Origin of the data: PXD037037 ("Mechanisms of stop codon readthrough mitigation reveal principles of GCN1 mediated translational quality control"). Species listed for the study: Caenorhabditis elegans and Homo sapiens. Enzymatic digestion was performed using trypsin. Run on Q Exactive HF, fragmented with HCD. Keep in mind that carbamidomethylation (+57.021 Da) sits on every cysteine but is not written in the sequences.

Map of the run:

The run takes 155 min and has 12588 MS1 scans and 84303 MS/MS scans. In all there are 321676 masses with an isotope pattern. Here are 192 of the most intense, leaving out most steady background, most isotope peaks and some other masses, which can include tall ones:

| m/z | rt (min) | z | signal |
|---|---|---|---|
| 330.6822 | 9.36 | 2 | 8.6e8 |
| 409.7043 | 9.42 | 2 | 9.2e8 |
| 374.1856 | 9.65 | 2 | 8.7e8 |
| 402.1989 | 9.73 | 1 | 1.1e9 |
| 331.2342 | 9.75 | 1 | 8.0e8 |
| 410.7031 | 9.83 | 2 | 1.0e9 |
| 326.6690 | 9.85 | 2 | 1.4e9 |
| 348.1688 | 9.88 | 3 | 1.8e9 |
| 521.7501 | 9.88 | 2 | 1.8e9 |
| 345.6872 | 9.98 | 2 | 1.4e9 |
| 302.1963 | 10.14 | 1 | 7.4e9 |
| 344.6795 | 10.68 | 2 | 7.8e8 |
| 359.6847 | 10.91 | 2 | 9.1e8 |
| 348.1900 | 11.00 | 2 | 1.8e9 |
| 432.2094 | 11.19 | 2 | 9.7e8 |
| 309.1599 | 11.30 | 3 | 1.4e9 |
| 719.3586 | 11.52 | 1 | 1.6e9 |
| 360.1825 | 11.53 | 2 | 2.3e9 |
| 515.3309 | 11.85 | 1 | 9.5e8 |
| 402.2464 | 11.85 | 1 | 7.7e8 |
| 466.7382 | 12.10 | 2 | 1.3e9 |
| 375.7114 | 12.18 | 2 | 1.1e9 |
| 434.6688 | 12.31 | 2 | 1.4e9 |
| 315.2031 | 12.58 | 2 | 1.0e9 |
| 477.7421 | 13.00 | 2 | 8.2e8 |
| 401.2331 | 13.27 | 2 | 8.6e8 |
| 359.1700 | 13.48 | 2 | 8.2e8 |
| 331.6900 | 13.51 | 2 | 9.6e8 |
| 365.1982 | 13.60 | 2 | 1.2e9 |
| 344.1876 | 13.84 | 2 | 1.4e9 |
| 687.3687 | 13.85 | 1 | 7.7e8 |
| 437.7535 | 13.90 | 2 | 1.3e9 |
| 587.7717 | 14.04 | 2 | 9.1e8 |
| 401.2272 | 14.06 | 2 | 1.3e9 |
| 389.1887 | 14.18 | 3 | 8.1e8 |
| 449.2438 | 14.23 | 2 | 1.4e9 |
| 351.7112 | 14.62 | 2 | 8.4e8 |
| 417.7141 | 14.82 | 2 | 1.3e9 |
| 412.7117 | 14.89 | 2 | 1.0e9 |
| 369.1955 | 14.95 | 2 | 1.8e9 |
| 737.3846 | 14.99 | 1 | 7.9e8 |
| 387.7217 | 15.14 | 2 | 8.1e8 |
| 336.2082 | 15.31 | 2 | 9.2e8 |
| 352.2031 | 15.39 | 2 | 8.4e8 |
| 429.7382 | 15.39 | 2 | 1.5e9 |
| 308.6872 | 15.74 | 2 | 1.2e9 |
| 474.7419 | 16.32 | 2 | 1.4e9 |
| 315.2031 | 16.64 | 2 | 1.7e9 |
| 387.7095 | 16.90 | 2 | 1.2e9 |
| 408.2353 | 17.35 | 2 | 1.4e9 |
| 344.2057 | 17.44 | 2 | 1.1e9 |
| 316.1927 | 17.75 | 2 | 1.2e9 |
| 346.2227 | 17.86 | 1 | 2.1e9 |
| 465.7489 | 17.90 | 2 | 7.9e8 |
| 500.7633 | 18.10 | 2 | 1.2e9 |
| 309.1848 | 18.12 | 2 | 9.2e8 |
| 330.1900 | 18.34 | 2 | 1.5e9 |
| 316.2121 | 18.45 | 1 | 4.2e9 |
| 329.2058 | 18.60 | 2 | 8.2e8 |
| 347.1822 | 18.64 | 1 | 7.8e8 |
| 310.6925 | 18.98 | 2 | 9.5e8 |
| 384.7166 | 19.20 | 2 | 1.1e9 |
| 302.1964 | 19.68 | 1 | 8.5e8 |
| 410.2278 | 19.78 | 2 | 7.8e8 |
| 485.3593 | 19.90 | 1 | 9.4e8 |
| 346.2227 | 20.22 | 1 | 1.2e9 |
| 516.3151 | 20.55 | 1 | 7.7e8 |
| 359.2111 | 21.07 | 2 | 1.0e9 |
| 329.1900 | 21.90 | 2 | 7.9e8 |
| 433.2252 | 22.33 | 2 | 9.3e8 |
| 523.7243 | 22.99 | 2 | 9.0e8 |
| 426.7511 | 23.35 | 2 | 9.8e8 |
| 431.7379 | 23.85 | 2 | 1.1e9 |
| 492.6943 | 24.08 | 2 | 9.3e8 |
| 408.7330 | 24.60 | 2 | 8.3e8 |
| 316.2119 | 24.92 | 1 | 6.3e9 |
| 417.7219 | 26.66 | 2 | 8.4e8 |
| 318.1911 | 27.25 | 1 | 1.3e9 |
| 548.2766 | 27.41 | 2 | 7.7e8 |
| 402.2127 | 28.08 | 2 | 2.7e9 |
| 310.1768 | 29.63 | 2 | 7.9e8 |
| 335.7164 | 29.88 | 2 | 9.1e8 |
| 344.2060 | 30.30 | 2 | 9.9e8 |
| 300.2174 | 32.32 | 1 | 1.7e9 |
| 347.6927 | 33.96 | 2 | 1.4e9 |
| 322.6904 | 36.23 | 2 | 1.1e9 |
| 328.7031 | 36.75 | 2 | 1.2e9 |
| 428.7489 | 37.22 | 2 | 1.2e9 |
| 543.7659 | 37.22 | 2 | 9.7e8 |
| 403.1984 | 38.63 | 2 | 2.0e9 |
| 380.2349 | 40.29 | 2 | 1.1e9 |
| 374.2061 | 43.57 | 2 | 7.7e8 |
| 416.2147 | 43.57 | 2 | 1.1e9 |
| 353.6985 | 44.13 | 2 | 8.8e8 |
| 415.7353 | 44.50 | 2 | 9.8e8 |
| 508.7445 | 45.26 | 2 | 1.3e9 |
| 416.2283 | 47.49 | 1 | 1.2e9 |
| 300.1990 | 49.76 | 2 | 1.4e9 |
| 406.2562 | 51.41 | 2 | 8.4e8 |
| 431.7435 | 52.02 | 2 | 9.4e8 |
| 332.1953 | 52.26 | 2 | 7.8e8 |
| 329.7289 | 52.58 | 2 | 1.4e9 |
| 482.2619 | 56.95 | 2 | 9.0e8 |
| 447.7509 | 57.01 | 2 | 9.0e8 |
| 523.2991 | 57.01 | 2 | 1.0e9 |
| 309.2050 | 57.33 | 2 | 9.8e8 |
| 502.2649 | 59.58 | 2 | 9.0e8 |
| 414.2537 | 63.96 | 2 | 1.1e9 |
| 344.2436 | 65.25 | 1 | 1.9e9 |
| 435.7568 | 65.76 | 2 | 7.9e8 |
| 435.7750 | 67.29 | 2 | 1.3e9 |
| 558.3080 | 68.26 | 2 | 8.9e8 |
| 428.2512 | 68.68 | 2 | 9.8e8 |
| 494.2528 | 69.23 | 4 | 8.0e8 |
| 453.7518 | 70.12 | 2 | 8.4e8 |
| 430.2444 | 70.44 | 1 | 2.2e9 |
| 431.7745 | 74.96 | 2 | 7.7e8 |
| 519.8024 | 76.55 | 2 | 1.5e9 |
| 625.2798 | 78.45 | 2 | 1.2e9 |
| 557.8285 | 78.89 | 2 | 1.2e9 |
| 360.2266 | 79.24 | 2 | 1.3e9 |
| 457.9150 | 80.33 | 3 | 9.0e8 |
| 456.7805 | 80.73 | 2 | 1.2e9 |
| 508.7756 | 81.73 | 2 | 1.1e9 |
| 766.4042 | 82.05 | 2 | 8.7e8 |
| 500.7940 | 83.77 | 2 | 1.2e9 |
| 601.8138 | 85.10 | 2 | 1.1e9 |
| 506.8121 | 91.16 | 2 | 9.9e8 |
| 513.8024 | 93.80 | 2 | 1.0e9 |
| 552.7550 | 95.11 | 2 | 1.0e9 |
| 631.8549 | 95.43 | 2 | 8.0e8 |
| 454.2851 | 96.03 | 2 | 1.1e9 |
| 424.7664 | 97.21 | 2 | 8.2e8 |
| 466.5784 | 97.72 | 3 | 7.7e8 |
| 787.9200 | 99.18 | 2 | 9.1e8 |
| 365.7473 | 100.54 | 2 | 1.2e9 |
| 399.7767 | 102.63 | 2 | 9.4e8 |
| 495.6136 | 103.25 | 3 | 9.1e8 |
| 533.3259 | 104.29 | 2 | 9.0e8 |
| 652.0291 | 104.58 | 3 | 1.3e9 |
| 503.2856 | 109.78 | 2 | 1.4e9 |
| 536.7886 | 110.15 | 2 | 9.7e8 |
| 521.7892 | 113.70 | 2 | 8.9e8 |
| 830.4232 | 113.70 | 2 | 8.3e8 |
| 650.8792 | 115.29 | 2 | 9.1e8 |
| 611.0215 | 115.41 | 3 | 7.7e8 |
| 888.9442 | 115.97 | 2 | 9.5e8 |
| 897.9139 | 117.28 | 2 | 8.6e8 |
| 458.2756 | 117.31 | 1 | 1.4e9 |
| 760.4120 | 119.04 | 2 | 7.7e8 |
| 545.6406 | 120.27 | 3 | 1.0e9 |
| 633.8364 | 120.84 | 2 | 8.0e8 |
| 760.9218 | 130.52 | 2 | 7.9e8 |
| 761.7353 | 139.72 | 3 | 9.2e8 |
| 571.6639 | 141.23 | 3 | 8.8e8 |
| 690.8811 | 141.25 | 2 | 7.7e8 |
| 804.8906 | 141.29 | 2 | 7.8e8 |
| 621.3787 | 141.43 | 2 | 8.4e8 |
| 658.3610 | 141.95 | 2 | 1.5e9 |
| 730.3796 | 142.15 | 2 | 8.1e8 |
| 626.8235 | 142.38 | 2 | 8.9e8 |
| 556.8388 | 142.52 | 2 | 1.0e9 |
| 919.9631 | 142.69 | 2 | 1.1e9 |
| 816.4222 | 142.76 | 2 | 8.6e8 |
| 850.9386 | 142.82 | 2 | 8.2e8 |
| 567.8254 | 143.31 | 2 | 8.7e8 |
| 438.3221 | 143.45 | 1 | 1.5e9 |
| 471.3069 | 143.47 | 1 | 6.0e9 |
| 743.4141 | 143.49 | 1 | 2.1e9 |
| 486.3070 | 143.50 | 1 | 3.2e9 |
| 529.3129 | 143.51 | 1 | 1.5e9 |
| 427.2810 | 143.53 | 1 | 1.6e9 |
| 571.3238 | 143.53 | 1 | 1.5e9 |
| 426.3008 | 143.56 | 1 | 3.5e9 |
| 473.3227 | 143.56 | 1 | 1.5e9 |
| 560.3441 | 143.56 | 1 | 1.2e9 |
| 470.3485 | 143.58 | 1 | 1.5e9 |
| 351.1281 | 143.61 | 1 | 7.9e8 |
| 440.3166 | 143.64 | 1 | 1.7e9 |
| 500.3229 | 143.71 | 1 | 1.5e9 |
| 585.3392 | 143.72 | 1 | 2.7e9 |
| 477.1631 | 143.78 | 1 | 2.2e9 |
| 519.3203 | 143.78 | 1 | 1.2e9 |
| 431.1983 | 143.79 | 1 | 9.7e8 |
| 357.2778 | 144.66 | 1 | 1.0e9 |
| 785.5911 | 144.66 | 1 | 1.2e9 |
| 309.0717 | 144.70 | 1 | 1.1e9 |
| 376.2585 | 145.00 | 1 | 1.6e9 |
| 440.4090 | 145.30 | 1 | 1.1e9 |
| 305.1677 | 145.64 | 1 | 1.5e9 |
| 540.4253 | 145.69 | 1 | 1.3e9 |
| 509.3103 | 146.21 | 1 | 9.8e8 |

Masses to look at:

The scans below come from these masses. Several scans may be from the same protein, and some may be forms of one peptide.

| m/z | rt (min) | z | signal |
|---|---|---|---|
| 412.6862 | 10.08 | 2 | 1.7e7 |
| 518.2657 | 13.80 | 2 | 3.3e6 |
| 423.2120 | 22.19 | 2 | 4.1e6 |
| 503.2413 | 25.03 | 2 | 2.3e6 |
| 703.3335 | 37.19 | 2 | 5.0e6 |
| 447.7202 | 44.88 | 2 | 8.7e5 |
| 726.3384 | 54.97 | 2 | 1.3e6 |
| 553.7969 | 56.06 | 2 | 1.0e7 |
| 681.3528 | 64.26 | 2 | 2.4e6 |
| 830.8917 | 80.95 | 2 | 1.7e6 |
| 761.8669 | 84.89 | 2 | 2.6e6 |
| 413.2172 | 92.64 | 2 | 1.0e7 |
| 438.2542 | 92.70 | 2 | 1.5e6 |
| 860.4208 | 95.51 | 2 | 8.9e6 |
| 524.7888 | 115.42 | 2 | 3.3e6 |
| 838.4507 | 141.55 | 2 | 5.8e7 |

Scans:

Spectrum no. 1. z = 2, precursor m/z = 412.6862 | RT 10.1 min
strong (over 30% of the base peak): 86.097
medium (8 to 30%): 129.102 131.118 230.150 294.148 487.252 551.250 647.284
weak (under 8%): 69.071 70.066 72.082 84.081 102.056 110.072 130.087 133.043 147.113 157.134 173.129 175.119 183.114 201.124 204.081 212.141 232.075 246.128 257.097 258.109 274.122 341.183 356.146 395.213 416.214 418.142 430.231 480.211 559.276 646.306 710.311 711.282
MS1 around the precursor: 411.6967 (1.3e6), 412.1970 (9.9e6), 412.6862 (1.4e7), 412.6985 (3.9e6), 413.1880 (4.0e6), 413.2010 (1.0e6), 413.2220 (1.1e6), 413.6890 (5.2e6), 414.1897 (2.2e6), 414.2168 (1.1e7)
Marked peaks:
y1 147.11
y2 294.15
y4 480.21
y5 551.25
y6 711.28
y6++ 356.15
b2 274.12
y1-H2O 129.10
y1-NH3 130.09
y2-CH4SO 230.15
y4-CH4SO 416.21
y5-CH4SO 487.25
y6-CH4SO 647.28
a2 246.13
int(CA-CO) 204.08
int(CA) 232.08
int(AGE) 258.11
int(CAGE) 418.14
imm. K-NH3 84.08
imm. L/I 86.10
imm. E 102.06
imm. C(cam) 133.04
Interpretation: ICAGEM(+15.99)K
Chance of being right: 0.99
Source protein: Probable glycerol-3-phosphate dehydrogenase 2 (gpdh-2, P34517)

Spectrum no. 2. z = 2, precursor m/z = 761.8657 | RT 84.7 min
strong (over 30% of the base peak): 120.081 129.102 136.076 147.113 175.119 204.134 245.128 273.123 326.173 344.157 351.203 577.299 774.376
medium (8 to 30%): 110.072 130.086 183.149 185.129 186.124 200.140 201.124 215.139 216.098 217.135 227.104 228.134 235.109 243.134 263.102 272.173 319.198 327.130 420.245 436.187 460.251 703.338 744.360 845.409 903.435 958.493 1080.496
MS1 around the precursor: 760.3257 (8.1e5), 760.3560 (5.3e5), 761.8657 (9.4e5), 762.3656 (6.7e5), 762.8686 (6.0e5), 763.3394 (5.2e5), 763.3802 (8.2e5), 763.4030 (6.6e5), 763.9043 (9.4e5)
Marked peaks:
y1 147.11
y2 204.13
y3 351.20
y5 577.30
y9 1080.50
b2 216.10
b3 344.16
y1-H2O 129.10
y1-NH3 130.09
y2-H2O 186.12
b3-NH3 327.13
int(DIP) 326.17
imm. F 120.08
Interpretation: TNQVM(+15.99)QDIPEFGK
Chance of being right: 0.99
Source protein: Neprilysin (nep-22, Q22763)

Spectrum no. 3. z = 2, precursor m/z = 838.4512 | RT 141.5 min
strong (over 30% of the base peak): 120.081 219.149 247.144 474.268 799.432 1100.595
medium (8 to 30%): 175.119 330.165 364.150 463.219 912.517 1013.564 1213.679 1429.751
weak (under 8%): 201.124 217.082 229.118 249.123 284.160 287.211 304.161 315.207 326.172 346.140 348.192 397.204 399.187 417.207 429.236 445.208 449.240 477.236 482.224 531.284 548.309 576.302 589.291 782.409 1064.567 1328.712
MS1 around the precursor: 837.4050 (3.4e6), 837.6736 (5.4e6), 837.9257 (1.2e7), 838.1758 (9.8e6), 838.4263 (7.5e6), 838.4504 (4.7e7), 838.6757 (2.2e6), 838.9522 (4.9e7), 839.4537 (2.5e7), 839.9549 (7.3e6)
Marked peaks: none made
Interpretation: no reliable match

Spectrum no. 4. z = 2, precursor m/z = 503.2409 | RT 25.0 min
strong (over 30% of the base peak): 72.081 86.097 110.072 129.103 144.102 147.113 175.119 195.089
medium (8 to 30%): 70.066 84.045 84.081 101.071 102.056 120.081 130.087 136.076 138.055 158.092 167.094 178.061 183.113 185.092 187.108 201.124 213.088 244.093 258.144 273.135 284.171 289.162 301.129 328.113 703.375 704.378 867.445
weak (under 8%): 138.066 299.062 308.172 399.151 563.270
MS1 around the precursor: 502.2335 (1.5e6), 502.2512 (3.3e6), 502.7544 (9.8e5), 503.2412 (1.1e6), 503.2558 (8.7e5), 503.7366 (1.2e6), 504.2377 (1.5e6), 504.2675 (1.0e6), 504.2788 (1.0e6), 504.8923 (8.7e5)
Marked peaks:
y1 147.11
y5 563.27
y1-H2O 129.10
y1-NH3 130.09
y5-H2O++ 273.14
a1 102.06
a2 201.12
imm. V 72.08
imm. E-H2O 84.05
imm. K-NH3 84.08
Interpretation: EVDVEESAK
Chance of being right: 0.80
Source protein: Isoform d of RNA polymerase-associated protein CTR9 (ctr-9, Q03560-4), if the peptide is right

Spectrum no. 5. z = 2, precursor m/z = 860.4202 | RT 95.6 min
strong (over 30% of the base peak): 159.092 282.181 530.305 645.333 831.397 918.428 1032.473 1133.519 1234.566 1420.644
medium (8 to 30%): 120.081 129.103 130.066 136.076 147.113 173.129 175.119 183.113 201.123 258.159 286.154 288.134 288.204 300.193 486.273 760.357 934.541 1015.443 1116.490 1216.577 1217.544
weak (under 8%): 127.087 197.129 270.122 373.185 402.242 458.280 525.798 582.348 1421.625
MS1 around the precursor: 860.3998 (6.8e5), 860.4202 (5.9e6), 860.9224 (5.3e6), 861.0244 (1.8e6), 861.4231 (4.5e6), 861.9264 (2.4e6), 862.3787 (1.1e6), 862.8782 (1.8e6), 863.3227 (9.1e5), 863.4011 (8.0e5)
Marked peaks:
y1 175.12
y2 288.20
y3 402.24
y5 530.31
y6 645.33
y7 760.36
y8 831.40
y9 918.43
y10 1032.47
y11 1133.52
y12 1234.57
y13 1420.64
b2 201.12
b3 300.19
b4 486.27
y10-NH3 1015.44
y11-NH3 1116.49
y12-NH3 1217.54
b2-H2O 183.11
b3-H2O 282.18
a2 173.13
a4 458.28
int(VW-CO) 258.16
int(WT-H2O) 270.12
int(VW) 286.15
int(WT) 288.13
int(SVW) 373.19
imm. W 159.09
Interpretation: ISVWTTNSADDGANLR
Chance of being right: 0.99
Source protein: Eukaryotic translation initiation factor 4E-2 (ife-2, Q21693)

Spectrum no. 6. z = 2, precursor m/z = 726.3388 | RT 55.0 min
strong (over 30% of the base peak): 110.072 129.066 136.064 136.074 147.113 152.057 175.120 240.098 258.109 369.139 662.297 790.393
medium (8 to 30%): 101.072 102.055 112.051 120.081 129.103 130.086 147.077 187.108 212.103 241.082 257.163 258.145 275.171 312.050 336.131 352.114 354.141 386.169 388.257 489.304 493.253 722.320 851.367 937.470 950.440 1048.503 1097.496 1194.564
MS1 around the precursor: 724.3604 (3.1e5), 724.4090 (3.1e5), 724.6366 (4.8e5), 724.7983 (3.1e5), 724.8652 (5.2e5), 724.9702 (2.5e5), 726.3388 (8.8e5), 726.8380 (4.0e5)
Marked peaks:
y1 147.11
y2 275.17
y3 388.26
y4 489.30
y7 790.39
y8 937.47
y10 1194.56
b2 258.11
y1-H2O 129.10
y1-NH3 130.09
y2-H2O 257.16
y2-NH3 258.15
y9-NH3 1048.50
b2-H2O 240.10
b2-NH3 241.08
b3-H2O 369.14
a1 102.06
int(QEQ) 386.17
imm. Q 101.07
imm. F 120.08
Interpretation: EQEQFGDETLQK
Chance of being right: 0.99
Source protein: Outer kinetochore KNL1 complex subunit knl-1 (knl-1, P34278)

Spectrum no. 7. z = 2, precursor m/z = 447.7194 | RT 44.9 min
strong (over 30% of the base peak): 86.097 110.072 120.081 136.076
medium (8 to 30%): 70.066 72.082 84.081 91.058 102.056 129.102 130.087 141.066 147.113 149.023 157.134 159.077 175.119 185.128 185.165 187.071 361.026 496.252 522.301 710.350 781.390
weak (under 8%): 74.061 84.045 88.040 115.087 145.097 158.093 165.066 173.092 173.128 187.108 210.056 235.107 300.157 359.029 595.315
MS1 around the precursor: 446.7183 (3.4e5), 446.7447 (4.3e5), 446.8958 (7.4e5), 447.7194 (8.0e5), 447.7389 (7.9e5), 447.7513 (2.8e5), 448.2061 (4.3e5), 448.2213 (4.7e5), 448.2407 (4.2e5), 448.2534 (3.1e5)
Marked peaks:
y1 175.12
y4 522.30
b2 187.07
y1-NH3 158.09
a2 159.08
imm. V 72.08
imm. T 74.06
imm. D 88.04
imm. F 120.08
Interpretation: ADADVFTR
Chance of being right: 0.55
Source protein: Chondroitin sulfate synthase sqv-5 (sqv-5, Q7Z1Z1), if the peptide is right

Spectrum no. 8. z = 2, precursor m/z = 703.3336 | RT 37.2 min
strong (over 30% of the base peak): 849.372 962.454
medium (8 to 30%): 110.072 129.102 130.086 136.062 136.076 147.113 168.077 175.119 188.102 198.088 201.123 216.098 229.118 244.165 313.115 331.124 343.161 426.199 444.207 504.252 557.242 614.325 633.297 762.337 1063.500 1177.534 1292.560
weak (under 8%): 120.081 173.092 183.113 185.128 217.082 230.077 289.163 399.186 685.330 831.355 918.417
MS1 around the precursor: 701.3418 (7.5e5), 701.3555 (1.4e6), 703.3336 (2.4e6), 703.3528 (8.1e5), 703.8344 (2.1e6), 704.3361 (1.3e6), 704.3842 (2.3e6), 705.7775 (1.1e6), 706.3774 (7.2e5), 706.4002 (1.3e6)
Marked peaks:
y1 175.12
y2 289.16
y4 504.25
y5 633.30
y6 762.34
y7 849.37
y8 962.45
y9 1063.50
y10 1177.53
y11 1292.56
b2 229.12
b3 343.16
b4 444.21
y7-H2O 831.36
b4-H2O 426.20
a2 201.12
int(NT-CO) 188.10
int(NT-H2O) 198.09
int(NT) 216.10
int(SE) 217.08
int(DN) 230.08
int(DNT-H2O) 313.12
int(DNT) 331.12
Interpretation: IDNTLSEESQNR
Chance of being right: 0.99
Source protein: Uncharacterized protein (CELE_F40G9.5, C0Z1Y6)

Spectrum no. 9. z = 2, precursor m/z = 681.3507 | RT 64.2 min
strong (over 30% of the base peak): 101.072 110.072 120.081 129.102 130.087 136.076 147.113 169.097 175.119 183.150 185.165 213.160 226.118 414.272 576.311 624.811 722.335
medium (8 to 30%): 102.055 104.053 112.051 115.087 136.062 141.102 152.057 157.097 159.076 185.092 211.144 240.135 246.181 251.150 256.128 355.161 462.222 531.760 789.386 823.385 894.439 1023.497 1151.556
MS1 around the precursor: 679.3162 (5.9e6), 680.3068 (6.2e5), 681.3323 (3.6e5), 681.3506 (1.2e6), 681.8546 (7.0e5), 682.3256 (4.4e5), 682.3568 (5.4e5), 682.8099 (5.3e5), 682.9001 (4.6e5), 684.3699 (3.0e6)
Marked peaks:
y1 147.11
y2 246.18
y4 414.27
y9 1023.50
y10 1151.56
y11++ 624.81
b2 211.14
y1-H2O 129.10
y1-NH3 130.09
a2 183.15
int(PQE) 355.16
imm. Q 101.07
imm. E 102.06
imm. Y 136.08
Interpretation: LPQESYTEPAVK
Chance of being right: 0.99
Source protein: Myosin motor domain-containing protein (hum-4, Q20456)

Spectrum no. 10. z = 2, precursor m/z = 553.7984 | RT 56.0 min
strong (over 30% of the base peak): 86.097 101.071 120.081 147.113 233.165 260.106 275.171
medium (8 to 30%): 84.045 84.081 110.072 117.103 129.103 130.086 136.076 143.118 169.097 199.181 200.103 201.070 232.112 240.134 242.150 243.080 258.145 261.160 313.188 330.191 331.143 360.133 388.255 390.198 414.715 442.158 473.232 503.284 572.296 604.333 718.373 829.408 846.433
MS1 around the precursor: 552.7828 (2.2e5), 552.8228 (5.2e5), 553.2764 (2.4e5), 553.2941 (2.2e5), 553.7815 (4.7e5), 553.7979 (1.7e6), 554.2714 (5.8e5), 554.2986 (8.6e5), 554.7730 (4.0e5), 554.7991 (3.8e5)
Marked peaks:
y1 147.11
y2 275.17
y3 388.26
y4 503.28
y5 604.33
y6 718.37
y7 846.43
b2 261.16
y1-H2O 129.10
y1-NH3 130.09
y2-NH3 258.15
y7-NH3 829.41
y7-H2O++ 414.72
a2 233.17
int(LQ) 242.15
imm. Q-NH3 84.05
imm. K-NH3 84.08
imm. L/I 86.10
imm. Q 101.07
imm. F 120.08
Interpretation: FLQNTDLQK
Chance of being right: 0.99
Source protein: Neprilysin (nep-22, Q22763)

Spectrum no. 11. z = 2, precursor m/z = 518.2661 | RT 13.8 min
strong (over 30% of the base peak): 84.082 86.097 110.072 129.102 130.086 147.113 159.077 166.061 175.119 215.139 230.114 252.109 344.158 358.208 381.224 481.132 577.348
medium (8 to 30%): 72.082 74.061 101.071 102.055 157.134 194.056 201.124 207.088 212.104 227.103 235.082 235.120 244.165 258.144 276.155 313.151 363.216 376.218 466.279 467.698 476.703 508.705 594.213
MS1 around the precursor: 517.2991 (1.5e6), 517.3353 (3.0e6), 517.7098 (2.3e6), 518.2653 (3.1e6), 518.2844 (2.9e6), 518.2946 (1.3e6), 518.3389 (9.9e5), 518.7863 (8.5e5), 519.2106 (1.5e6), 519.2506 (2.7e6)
Marked peaks:
y1 147.11
y3 358.21
b2 252.11
y1-H2O 129.10
y1-NH3 130.09
b2-NH3 235.08
int(NPT) 313.15
imm. V 72.08
imm. T 74.06
imm. K-NH3 84.08
imm. E 102.06
imm. H 110.07
Interpretation: HNPTEVPNK
Chance of being right: 0.90
Source protein: von Hippel-Lindau tumor suppressor homolog (vhl-1, Q19213)

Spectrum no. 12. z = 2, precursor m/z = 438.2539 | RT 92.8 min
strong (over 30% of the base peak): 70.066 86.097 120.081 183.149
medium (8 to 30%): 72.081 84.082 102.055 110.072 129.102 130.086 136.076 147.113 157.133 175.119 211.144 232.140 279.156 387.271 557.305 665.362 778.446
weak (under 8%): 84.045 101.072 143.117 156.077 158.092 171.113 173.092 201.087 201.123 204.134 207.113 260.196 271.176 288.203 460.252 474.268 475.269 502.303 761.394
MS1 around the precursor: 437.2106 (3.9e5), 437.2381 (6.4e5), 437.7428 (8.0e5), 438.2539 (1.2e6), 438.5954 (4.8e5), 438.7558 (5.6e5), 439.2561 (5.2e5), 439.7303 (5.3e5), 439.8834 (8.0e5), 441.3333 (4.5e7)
Marked peaks:
y1 175.12
y2 288.20
y3 387.27
y4 502.30
y5 665.36
y6 778.45
b2 211.14
y1-NH3 158.09
y2-NH3 271.18
a2 183.15
imm. P 70.07
imm. V 72.08
imm. L/I 86.10
imm. Y 136.08
Interpretation: PLYDVLR
Chance of being right: 0.99
Source protein: Eukaryotic translation initiation factor 4E-2 (ife-2, Q21693)

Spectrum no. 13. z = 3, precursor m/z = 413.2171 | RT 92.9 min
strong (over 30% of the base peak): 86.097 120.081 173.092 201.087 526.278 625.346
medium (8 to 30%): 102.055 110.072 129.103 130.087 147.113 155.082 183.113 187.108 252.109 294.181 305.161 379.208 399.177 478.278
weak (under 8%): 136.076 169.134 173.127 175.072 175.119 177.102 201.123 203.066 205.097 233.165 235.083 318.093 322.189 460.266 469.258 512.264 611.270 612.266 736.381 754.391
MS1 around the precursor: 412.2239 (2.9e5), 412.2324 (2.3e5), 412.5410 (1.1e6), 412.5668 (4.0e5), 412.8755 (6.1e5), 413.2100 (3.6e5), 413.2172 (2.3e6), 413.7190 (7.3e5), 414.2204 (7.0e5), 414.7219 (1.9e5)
Marked peaks: none made
Interpretation: unidentified

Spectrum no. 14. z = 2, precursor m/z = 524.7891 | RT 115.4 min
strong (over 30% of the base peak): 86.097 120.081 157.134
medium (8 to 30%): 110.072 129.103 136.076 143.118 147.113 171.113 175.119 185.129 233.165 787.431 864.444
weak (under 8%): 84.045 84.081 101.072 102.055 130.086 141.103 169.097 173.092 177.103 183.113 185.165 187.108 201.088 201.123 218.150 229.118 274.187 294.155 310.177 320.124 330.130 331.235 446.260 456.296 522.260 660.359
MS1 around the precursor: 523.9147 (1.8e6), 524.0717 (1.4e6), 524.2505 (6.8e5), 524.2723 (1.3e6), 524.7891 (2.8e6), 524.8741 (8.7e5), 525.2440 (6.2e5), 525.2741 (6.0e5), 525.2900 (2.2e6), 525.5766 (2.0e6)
Marked peaks:
y1 147.11
y2 218.15
y3 331.24
y4 446.26
y6 660.36
y8 864.44
b2 185.13
y1-H2O 129.10
y1-NH3 130.09
y2-NH3 201.12
a2 157.13
int(LG-CO) 143.12
int(LG) 171.11
int(DL) 229.12
int(GFD) 320.12
int(DVD) 330.13
imm. K-NH3 84.08
imm. L/I 86.10
imm. F 120.08
Interpretation: ALGFDVDLAK
Chance of being right: 0.99
Source protein: Vacuolar protein sorting-associated protein 18 homolog (vps-18, Q23194)

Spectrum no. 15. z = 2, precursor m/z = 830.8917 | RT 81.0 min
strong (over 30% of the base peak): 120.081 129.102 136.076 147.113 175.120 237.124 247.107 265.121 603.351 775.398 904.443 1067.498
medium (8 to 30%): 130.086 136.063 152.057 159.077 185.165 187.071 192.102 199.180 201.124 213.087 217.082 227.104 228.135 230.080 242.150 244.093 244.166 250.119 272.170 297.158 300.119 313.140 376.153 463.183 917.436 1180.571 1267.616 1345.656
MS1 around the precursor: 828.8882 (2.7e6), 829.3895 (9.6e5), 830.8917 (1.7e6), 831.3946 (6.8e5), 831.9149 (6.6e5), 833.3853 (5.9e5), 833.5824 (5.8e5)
Marked peaks:
y1 175.12
y5 603.35
y7 775.40
y8 904.44
y9 1067.50
y10 1180.57
y11 1267.62
b2 265.12
b2-H2O 247.11
b3-H2O 376.15
b4-H2O 463.18
a2 237.12
int(EG-CO) 159.08
int(EG) 187.07
int(SI) 201.12
int(ES) 217.08
imm. Y 136.08
Interpretation: YTESIYEGDTVVER
Chance of being right: 0.99
Source protein: Rab-GAP TBC domain-containing protein (tbc-9, G5EBE2)

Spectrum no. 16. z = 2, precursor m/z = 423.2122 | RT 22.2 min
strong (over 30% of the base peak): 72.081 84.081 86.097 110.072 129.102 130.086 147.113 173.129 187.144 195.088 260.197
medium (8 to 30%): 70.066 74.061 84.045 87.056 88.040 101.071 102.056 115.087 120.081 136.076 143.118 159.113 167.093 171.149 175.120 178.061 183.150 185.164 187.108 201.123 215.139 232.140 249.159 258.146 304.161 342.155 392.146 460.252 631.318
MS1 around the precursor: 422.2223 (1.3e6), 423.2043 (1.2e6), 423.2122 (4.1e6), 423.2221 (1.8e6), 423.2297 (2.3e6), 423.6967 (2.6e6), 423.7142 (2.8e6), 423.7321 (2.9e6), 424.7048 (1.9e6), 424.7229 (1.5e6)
Marked peaks:
y1 147.11
y2 260.20
b2 195.09
b3 342.16
y1-H2O 129.10
y1-NH3 130.09
a2 167.09
int(FED) 392.15
imm. E-H2O 84.05
imm. K-NH3 84.08
imm. L/I 86.10
imm. D 88.04
imm. E 102.06
imm. H 110.07
imm. F 120.08
Interpretation: GHFEDIK
Chance of being right: 0.90
Source protein: Uncharacterized protein (CELE_F40G9.5, C0Z1Y6)

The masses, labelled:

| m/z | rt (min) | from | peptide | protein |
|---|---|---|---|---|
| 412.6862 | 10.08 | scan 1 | ICAGEM(+15.99)K | gpdh-2 |
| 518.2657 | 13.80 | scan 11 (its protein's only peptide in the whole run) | HNPTEVPNK | vhl-1 (rests on one peptide) |
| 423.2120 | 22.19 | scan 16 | GHFEDIK | Uncharacterized protein (C0Z1Y6) |
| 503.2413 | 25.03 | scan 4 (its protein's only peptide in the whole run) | EVDVEESAK (uncertain) | ctr-9, if the peptide is right (rests on one peptide) |
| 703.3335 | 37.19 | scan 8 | IDNTLSEESQNR | Uncharacterized protein (C0Z1Y6) |
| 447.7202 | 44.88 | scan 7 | ADADVFTR (uncertain) | sqv-5, if the peptide is right |
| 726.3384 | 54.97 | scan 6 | EQEQFGDETLQK | knl-1 |
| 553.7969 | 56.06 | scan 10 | FLQNTDLQK | nep-22 |
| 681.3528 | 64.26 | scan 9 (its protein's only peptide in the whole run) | LPQESYTEPAVK | hum-4 (rests on one peptide) |
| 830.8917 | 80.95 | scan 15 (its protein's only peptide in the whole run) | YTESIYEGDTVVER | tbc-9 (rests on one peptide) |
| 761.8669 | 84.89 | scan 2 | TNQVM(+15.99)QDIPEFGK | nep-22 |
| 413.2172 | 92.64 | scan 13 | no label | - |
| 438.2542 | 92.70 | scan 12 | PLYDVLR | ife-2 |
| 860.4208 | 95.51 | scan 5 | ISVWTTNSADDGANLR | ife-2 |
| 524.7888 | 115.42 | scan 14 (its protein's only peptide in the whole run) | ALGFDVDLAK | vps-18 (rests on one peptide) |
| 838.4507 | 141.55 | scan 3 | no label | - |

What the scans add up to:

- Scans 2 and 10: 2 peptides of Neprilysin (nep-22, Q22763). These scans cover residues 97-105 and 762-774 of its 798 residues.
- Scans 5 and 12: 2 peptides of Eukaryotic translation initiation factor 4E-2 (ife-2, Q21693). These scans cover residues 143-158 and 177-183 of its 228 residues.
- Scans 8 and 16: 2 peptides of Uncharacterized protein (CELE_F40G9.5, C0Z1Y6). These scans cover residues 66-72 and 159-170 of its 271 residues.